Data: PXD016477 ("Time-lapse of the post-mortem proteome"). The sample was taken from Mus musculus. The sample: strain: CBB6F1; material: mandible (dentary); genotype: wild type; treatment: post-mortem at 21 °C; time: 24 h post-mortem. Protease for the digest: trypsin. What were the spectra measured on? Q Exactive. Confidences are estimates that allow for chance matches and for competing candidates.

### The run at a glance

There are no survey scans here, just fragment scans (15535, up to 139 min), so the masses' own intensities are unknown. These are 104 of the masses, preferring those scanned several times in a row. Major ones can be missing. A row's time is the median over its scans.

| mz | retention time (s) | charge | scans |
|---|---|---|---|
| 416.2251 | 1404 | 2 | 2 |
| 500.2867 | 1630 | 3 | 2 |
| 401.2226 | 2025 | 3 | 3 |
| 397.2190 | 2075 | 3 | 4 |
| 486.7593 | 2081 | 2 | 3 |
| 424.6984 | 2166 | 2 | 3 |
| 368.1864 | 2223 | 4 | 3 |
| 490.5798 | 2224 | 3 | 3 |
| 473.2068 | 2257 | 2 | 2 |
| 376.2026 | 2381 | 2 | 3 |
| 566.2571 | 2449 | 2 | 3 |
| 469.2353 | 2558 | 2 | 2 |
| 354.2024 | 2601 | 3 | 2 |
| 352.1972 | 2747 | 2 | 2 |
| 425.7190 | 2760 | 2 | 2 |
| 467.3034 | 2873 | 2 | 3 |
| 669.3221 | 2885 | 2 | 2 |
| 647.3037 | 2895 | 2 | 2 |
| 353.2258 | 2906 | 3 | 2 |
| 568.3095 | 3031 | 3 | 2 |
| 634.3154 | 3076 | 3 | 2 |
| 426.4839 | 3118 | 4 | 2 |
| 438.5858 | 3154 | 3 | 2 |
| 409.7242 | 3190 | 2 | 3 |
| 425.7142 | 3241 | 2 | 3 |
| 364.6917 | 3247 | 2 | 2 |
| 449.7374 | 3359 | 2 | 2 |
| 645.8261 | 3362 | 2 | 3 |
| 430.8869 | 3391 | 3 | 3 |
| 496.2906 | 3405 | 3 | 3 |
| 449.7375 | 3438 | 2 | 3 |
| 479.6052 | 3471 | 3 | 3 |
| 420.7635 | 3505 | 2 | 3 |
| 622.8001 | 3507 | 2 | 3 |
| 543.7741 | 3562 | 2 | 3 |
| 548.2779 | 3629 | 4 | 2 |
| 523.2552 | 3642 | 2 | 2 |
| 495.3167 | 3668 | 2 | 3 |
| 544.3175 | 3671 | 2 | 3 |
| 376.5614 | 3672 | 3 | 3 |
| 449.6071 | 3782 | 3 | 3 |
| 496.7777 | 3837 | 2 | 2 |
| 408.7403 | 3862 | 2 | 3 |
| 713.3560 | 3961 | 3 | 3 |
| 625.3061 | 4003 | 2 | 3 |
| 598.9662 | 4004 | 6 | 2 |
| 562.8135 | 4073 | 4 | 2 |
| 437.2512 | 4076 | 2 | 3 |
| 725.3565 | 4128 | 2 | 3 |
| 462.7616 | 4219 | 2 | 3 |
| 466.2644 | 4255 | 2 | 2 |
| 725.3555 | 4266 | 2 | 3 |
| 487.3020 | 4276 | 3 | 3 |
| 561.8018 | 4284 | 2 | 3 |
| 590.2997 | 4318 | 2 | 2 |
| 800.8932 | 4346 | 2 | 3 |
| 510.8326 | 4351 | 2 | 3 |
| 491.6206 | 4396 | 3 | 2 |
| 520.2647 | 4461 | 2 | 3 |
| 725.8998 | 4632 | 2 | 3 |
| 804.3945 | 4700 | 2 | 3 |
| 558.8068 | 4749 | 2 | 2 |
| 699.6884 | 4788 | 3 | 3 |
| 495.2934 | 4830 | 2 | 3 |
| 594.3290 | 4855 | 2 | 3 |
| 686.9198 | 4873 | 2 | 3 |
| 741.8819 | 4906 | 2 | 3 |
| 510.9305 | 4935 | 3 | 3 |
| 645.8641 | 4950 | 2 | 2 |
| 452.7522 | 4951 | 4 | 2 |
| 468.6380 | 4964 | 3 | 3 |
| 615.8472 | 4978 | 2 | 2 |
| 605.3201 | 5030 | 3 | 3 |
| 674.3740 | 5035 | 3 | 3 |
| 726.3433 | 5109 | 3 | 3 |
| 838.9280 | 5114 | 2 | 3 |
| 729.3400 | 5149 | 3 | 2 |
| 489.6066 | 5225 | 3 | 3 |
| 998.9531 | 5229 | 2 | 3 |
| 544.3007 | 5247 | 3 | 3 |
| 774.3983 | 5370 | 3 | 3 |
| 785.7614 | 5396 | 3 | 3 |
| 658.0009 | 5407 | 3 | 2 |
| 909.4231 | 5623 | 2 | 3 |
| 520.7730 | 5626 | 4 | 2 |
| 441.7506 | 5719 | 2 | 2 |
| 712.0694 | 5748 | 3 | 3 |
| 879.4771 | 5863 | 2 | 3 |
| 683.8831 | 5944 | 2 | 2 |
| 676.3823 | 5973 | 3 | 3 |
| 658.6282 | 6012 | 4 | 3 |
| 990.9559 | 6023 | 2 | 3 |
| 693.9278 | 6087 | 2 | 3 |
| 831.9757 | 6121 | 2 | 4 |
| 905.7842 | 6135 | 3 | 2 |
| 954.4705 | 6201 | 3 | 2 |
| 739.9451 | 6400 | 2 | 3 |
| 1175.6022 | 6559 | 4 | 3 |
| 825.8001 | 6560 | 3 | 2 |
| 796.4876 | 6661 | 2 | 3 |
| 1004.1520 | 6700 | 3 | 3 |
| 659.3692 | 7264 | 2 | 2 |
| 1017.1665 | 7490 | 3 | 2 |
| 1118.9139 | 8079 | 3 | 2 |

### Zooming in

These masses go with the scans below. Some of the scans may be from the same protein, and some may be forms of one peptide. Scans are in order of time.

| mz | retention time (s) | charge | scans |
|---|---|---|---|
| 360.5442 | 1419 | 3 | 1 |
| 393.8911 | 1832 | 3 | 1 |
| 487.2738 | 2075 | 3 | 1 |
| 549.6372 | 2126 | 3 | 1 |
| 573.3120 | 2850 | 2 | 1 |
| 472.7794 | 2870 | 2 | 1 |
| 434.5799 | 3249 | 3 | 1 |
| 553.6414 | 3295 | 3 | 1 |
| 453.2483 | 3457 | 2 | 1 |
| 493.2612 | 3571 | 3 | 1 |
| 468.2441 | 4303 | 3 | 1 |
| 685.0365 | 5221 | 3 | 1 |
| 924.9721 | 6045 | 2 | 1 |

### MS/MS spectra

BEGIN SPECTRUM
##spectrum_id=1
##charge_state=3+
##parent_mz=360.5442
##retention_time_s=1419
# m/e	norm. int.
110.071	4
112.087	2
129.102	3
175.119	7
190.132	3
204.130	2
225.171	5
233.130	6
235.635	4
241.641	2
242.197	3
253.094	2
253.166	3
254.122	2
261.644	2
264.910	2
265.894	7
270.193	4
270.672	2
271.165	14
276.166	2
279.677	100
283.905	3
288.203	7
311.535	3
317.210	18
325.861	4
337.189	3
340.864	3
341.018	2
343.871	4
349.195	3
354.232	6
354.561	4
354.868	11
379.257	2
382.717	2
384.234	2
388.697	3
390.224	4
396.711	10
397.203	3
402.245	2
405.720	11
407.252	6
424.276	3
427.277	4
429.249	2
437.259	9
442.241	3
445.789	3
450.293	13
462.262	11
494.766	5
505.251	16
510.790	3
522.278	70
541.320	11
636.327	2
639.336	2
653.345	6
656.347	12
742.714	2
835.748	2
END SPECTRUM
Identified fragments: 110.071 -> immonium H | 112.087 -> immonium R-NH3 | 175.119 -> y1 | 204.130 -> b3^2 | 242.197 -> a2 | 253.166 -> b2-NH3 | 270.193 -> b2 | 288.203 -> y2 | 337.189 -> y6^2 | 354.868 -> p-NH3^3 | 379.257 -> a3 | 390.224 -> b3-NH3 | 396.711 -> b7^2 | 397.203 -> y7-NH3^2 | 405.720 -> y7^2 | 407.252 -> b3 | 462.262 -> y8^2 | 656.347 -> y6-NH3
Hits:
- RIHAENAIR - 0.80
Source protein: Charged multivesicular body protein 1B1 (Chmp1b1, Q99LU0) (or a close relative), if the peptide is right

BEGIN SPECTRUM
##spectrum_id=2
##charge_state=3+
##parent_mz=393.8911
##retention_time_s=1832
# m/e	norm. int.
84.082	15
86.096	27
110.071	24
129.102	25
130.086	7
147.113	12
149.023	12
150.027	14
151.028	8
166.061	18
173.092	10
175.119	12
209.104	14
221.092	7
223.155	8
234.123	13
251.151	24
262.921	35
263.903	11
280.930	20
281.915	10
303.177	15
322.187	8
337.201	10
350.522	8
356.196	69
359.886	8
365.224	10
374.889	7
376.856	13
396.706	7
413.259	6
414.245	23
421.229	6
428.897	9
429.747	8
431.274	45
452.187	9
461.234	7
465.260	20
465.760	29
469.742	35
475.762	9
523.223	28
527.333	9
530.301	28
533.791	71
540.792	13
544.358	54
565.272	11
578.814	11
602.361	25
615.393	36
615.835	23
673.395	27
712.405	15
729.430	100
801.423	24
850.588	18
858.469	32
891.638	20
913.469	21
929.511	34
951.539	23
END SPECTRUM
Identified fragments: 84.082 -> immonium K-NH3 | 86.096 -> immonium L/I | 110.071 -> immonium H | 129.102 -> y1-H2O | 130.086 -> y1-NH3 | 147.113 -> y1 | 209.104 -> int. HA | 223.155 -> a2 | 251.151 -> b2 | 322.187 -> b3 | 356.196 -> y9^3 | 365.224 -> y6^2 | 413.259 -> y3-H2O | 414.245 -> y3-NH3 | 421.229 -> y7-NH3^2 | 429.747 -> y7^2 | 431.274 -> y3 | 452.187 -> int. HAEN | 465.260 -> y8^2 | 527.333 -> y4-NH3 | 533.791 -> y9^2 | 544.358 -> y4 | 565.272 -> b5 | 615.393 -> y5 | 712.405 -> y6-NH3 | 729.430 -> y6 | 858.469 -> y7 | 929.511 -> y8
Hits:
- IHAENAIRQK - 0.99
Source protein: Charged multivesicular body protein 1B1 (Chmp1b1, Q99LU0) (or a close relative)

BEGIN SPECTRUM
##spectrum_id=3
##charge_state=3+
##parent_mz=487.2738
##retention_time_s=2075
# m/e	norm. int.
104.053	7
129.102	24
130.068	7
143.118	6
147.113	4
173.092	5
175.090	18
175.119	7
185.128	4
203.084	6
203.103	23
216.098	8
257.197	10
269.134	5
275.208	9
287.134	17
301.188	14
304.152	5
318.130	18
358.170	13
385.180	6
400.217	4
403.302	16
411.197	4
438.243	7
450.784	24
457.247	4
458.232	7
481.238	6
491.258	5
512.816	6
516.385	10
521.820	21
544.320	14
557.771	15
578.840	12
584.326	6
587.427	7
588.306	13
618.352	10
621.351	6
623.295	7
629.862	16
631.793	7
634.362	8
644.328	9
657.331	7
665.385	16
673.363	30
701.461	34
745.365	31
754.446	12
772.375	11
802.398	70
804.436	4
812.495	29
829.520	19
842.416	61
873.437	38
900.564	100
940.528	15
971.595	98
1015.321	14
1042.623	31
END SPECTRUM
Identified fragments: 104.053 -> immonium M | 129.102 -> y1-H2O | 147.113 -> y1 | 173.092 -> int. AT | 175.090 -> a2 | 185.128 -> int. AI | 203.084 -> b2 | 216.098 -> int. TN | 257.197 -> y2-H2O | 275.208 -> y2 | 287.134 -> int. ATN | 358.170 -> int. ATNA | 385.180 -> int. AAQN | 403.302 -> y3 | 450.784 -> y8^2 | 516.385 -> y4 | 521.820 -> y10^2 | 578.840 -> y11^2 | 587.427 -> y5 | 701.461 -> y6 | 812.495 -> y7-NH3 | 829.520 -> y7 | 900.564 -> y8 | 971.595 -> y9 | 1042.623 -> y10
Hits:
- MATNAAAQNAIKKK - 0.99
Source protein: Talin-1 (Tln1, P26039)

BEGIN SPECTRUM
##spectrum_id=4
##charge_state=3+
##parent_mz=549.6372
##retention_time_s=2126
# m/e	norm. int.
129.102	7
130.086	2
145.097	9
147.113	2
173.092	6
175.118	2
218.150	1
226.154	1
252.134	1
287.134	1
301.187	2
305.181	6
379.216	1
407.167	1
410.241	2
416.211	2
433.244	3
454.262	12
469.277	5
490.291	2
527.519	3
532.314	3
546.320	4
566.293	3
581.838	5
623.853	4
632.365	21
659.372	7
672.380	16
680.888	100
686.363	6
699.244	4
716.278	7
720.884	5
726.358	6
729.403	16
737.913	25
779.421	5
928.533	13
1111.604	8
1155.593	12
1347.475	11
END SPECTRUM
Identified fragments: 129.102 -> y1-H2O | 130.086 -> y1-NH3 | 145.097 -> a2 | 147.113 -> y1 | 173.092 -> b2 | 218.150 -> y2 | 287.134 -> b3 | 301.187 -> int. TAK | 305.181 -> y3 | 416.211 -> y4-NH3 | 433.244 -> y4 | 454.262 -> y12^3 | 532.314 -> y5 | 546.320 -> y9^2 | 581.838 -> y10^2 | 623.853 -> y11-NH3^2 | 632.365 -> y11^2 | 672.380 -> y12-NH3^2 | 680.888 -> y12^2 | 729.403 -> y13-NH3^2 | 737.913 -> y13^2
Hits:
- TANPTAKRQFVQSAK - 0.99
Source protein: Talin-1 (Tln1, P26039)

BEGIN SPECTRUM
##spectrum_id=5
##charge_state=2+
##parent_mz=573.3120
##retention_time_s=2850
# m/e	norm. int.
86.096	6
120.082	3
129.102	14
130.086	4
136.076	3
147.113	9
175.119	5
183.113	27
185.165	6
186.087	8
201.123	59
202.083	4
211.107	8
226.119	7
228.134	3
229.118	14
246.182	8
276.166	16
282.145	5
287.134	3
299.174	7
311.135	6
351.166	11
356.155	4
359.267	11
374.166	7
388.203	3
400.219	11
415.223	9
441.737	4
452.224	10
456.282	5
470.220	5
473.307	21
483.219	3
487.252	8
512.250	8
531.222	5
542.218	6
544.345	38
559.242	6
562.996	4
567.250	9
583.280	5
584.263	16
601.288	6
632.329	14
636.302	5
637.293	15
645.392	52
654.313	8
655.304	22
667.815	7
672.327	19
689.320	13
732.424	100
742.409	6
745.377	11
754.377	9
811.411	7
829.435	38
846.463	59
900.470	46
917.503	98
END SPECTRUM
Identified fragments: 86.096 -> immonium L/I | 129.102 -> y1-H2O | 130.086 -> y1-NH3 | 147.113 -> y1 | 186.087 -> int. AN | 201.123 -> a2 | 202.083 -> int. NS | 211.107 -> b2-H2O | 228.134 -> int. NL | 229.118 -> b2 | 246.182 -> y2 | 282.145 -> b3-H2O | 287.134 -> int. TAN | 359.267 -> y3 | 374.166 -> int. ANST | 400.219 -> int. TANL | 415.223 -> y8-NH3^2 | 456.282 -> y4-NH3 | 473.307 -> y4 | 483.219 -> b5-H2O | 544.345 -> y5 | 584.263 -> b6-H2O | 645.392 -> y6 | 655.304 -> b7-H2O | 732.424 -> y7 | 829.435 -> y8-NH3 | 846.463 -> y8 | 900.470 -> y9-NH3 | 917.503 -> y9
Hits:
- EVANSTANLVK - 0.99
Source protein: Talin-1 (Tln1, P26039) (or a close relative)

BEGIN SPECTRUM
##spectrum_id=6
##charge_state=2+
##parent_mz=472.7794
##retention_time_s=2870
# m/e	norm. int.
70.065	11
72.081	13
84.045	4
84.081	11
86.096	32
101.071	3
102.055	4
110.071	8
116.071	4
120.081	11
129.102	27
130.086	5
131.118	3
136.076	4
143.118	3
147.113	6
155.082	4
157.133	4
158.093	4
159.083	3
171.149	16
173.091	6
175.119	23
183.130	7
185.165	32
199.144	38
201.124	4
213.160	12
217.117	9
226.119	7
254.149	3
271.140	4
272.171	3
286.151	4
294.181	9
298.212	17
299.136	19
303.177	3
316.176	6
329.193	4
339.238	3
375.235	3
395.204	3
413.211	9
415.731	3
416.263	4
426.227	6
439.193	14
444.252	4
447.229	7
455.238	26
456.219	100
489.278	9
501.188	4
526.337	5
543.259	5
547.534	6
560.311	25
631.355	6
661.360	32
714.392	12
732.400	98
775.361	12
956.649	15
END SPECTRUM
Identified fragments: 72.081 -> immonium V | 86.096 -> immonium L/I | 158.093 -> y1-NH3 | 175.119 -> y1 | 185.165 -> a2 | 213.160 -> b2 | 375.235 -> y3 | 489.278 -> y4 | 560.311 -> y5 | 661.360 -> y6 | 714.392 -> y7-H2O | 732.400 -> y7
Hits:
- VIATANLSR - 0.99
Source protein: Talin-1 (Tln1, P26039) (or a close relative)

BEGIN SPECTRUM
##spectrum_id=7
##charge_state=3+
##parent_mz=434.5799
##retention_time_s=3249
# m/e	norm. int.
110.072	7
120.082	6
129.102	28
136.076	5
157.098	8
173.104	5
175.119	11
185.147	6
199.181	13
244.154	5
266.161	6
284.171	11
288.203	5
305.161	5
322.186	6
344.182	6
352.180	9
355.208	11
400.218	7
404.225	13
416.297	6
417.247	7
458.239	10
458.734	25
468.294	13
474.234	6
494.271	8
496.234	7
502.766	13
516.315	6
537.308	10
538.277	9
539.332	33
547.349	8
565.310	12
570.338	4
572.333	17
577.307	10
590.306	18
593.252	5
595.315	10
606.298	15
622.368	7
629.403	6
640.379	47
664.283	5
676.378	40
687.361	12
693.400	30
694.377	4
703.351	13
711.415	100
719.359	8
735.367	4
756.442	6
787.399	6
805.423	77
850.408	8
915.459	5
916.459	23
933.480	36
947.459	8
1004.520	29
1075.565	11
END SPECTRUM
Identified fragments: 129.102 -> y1-H2O | 199.181 -> a2 | 416.297 -> y3 | 458.239 -> y7-H2O^2 | 458.734 -> y7-NH3^2 | 502.766 -> y8^2 | 538.277 -> y9^2 | 547.349 -> y4 | 676.378 -> y5 | 787.399 -> y6-H2O | 805.423 -> y6 | 915.459 -> y7-H2O | 916.459 -> y7-NH3 | 933.480 -> y7 | 1004.520 -> y8 | 1075.565 -> y9
Hits:
- IIAAQEEMLRK - 0.99
Source protein: Talin-1 (Tln1, P26039)

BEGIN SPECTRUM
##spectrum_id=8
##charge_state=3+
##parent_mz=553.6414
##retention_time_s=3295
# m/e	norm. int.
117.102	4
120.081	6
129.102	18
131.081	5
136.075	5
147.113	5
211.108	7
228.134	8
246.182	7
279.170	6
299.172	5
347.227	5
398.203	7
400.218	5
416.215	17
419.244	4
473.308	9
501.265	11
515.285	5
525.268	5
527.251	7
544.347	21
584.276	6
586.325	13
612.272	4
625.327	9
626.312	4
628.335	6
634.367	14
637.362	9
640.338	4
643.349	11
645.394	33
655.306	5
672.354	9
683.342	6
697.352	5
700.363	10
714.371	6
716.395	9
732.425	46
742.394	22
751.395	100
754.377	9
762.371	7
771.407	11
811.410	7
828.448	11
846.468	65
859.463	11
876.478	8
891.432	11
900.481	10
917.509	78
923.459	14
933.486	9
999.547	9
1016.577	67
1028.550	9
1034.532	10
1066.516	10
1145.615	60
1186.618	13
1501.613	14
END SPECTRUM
Against scan 5, this peptide measures about 513.29 Da heavier. Recurring here: that scan's y1, y2, y4, y5, y6, y7, y8 and y9.
Identified fragments: 129.102 -> y1-H2O | 147.113 -> y1 | 211.108 -> b2-NH3 | 228.134 -> b2 | 246.182 -> y2 | 299.172 -> int. ANL | 400.218 -> int. TANL | 416.215 -> int. SAKE | 473.308 -> y4 | 544.347 -> y5 | 625.327 -> b6-H2O | 626.312 -> b6-NH3 | 637.362 -> y12^2 | 643.349 -> b6 | 645.394 -> y6 | 716.395 -> y14^2 | 732.425 -> y7 | 828.448 -> y8-H2O | 846.468 -> y8 | 900.481 -> y9-NH3 | 917.509 -> y9 | 999.547 -> y10-NH3 | 1016.577 -> y10 | 1145.615 -> y11 | 1186.618 -> b12
Hits:
- VQSAKEVANSTANLVK - 0.99
Source protein: Talin-1 (Tln1, P26039) (or a close relative)

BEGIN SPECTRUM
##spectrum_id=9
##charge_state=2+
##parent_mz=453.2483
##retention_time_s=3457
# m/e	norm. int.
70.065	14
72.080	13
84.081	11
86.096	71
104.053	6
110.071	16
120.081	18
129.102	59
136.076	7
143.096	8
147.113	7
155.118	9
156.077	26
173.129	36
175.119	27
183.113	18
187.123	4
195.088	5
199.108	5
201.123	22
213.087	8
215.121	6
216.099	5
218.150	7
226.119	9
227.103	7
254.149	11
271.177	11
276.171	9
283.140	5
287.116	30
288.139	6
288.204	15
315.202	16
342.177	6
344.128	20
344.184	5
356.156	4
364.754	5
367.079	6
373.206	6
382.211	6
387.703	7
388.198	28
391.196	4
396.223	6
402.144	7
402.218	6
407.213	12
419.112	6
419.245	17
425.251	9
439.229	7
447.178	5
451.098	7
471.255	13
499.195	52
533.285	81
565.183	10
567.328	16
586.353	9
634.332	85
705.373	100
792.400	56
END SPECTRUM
Identified fragments: 86.096 -> immonium L/I | 104.053 -> immonium M | 173.129 -> a2 | 175.119 -> y1 | 183.113 -> b2-H2O | 201.123 -> b2 | 216.099 -> int. TN | 254.149 -> b3-H2O | 271.177 -> y2-NH3 | 288.204 -> y2 | 344.184 -> y6-H2O^2 | 373.206 -> b4 | 387.703 -> y7-H2O^2 | 388.198 -> y7-NH3^2 | 402.218 -> y3-NH3 | 419.245 -> y3 | 533.285 -> y4 | 634.332 -> y5 | 705.373 -> y6 | 792.400 -> y7
Hits:
- LSATNMLR - 0.99
Source protein: Isocitrate dehydrogenase [NAD] subunit, mitochondrial (Idh3b, Q91VA7)

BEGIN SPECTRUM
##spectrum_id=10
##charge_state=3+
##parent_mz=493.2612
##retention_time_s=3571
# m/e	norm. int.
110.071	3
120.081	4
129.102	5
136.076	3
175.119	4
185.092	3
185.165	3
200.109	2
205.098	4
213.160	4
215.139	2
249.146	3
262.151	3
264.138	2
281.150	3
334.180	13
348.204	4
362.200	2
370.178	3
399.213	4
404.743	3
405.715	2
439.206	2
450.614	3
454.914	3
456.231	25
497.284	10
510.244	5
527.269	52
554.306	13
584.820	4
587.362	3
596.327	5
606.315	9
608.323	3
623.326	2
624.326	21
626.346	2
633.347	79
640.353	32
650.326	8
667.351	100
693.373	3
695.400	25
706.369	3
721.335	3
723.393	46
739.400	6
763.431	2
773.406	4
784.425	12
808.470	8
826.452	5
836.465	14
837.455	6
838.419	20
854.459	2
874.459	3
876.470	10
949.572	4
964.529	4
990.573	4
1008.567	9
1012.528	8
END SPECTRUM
Identified fragments: 110.071 -> immonium H | 175.119 -> y1 | 185.092 -> a2 | 200.109 -> y3^2 | 262.151 -> y2 | 264.138 -> y5^2 | 370.178 -> b6^2 | 399.213 -> y3 | 439.206 -> y4-NH3 | 454.914 -> y12^3 | 456.231 -> y4 | 510.244 -> y5-NH3 | 527.269 -> y5 | 584.820 -> y10^2 | 623.326 -> y6-NH3 | 624.326 -> int. PPRWS | 633.347 -> y11^2 | 640.353 -> y6 | 721.335 -> b6-H2O | 723.393 -> int. PPRWSV | 826.452 -> y8 | 838.419 -> b7 | 1012.528 -> y9
Hits:
- DPPRWSVLAGHSR - 0.99
Source protein: Talin-1 (Tln1, P26039)

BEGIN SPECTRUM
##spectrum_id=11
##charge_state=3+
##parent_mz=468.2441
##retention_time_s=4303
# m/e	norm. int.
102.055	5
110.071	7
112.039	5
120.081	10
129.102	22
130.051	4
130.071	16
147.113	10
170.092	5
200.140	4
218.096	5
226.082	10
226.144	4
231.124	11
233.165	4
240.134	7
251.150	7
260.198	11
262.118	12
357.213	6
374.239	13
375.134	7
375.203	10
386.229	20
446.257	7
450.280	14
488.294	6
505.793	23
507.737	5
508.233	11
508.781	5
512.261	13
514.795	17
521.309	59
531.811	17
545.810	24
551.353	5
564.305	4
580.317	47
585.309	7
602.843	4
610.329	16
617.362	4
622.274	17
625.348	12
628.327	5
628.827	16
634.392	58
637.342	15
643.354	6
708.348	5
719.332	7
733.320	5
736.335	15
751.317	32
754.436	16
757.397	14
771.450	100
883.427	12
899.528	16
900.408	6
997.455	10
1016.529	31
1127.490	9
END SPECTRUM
Identified fragments: 102.055 -> a1 | 110.071 -> immonium H | 120.081 -> immonium F | 129.102 -> y1-H2O | 130.051 -> b1 | 147.113 -> y1 | 226.082 -> b2-H2O | 251.150 -> int. HL | 260.198 -> y2 | 262.118 -> int. FN | 357.213 -> y3-NH3 | 374.239 -> y3 | 375.134 -> b3 | 375.203 -> int. LFN | 386.229 -> y6^2 | 450.280 -> y7^2 | 505.793 -> y8-H2O^2 | 512.261 -> int. HLFN | 514.795 -> y8^2 | 521.309 -> y4 | 580.317 -> y9^2 | 617.362 -> y5-NH3 | 628.327 -> y10-H2O^2 | 628.827 -> y10-NH3^2 | 634.392 -> y5 | 637.342 -> y10^2 | 751.317 -> b6-H2O | 754.436 -> y6-NH3 | 771.450 -> y6
Hits:
- [+42.0106]-SNMEKHLFNLK - 0.99
Source protein: Charged multivesicular body protein 1B1 (Chmp1b1, Q99LU0) (or a close relative)

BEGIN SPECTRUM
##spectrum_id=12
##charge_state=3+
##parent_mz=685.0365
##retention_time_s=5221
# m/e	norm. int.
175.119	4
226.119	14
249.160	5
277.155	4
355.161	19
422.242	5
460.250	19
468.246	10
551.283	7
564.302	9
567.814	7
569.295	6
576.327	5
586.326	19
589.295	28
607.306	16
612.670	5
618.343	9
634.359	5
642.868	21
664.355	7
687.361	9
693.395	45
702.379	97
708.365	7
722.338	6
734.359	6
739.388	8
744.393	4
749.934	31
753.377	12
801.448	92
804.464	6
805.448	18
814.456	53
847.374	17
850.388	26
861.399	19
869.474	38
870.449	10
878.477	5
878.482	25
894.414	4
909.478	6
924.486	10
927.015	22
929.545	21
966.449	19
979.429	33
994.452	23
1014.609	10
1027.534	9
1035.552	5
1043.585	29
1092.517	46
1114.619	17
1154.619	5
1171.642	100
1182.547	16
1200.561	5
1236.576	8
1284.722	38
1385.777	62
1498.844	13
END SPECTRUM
Identified fragments: 175.119 -> y1 | 226.119 -> int. PQ | 355.161 -> int. PQE | 460.250 -> y4 | 468.246 -> int. PQEI | 569.295 -> int. PQEIT | 586.326 -> y11^2 | 589.295 -> y5 | 618.343 -> y17^3 | 634.359 -> y12-NH3^2 | 642.868 -> y12^2 | 693.395 -> y13^2 | 702.379 -> y6 | 749.934 -> y14^2 | 801.448 -> y7 | 805.448 -> y15-H2O^2 | 814.456 -> y15^2 | 869.474 -> y16-H2O^2 | 878.482 -> y16^2 | 927.015 -> y17^2 | 929.545 -> y8 | 1043.585 -> y9 | 1114.619 -> y10 | 1154.619 -> y11-NH3 | 1171.642 -> y11 | 1284.722 -> y12 | 1385.777 -> y13
Hits:
- EAPQEITLGANKVIEGLDR - 0.99
Source protein: Peptidyl-prolyl cis-trans isomerase FKBP10 (Fkbp10, Q61576)

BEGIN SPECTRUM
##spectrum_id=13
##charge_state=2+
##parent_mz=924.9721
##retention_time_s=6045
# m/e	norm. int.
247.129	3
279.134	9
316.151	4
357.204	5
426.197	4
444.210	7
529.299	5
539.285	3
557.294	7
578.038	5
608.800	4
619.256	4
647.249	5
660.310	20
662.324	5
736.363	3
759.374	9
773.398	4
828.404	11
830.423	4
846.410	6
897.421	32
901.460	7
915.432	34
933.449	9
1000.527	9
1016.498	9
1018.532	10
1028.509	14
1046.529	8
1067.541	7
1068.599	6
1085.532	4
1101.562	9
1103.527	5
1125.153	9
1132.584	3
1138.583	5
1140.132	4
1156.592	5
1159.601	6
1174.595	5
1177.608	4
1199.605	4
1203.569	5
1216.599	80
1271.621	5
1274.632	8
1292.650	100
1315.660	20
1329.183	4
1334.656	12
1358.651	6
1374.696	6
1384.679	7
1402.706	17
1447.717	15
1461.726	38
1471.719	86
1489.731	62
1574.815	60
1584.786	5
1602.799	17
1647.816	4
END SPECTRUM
Identified fragments: -
Hits: no confident match

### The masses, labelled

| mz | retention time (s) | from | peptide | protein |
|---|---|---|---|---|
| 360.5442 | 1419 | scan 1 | RIHAENAIR (uncertain) | Chmp1b1 (or a close relative), if the peptide is right |
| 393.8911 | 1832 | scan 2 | IHAENAIRQK | Chmp1b1 (or a close relative) |
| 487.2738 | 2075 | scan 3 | MATNAAAQNAIKKK | Tln1 |
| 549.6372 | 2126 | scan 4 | TANPTAKRQFVQSAK | Tln1 |
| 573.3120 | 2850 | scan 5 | EVANSTANLVK | Tln1 (or a close relative) |
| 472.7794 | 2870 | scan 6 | VIATANLSR | Tln1 (or a close relative) |
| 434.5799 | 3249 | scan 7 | IIAAQEEMLRK | Tln1 |
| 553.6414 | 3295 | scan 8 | VQSAKEVANSTANLVK | Tln1 (or a close relative) |
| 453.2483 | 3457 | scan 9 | LSATNMLR | Idh3b |
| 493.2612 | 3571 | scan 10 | DPPRWSVLAGHSR | Tln1 |
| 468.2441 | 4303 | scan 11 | [+42.0106]-SNMEKHLFNLK | Chmp1b1 (or a close relative) |
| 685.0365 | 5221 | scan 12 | EAPQEITLGANKVIEGLDR | Fkbp10 |
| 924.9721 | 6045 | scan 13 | unassigned | - |

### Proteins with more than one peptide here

- Scans 2 and 11: 2 peptides of Charged multivesicular body protein 1B1 (Chmp1b1, Q99LU0). These scans cover residues 2-12 and 50-59 of its 199 residues. Each could also come from a close relative. Scan 1 may belong here too.
- Scans 3, 4, 5, 6, 7, 8 and 10: 7 peptides of Talin-1 (Tln1, P26039). These scans cover residues 899-912, 1516-1541, 1626-1638, 2201-2209 and 2501-2511 of its 2541 residues. 3 of the peptides could also come from a close relative.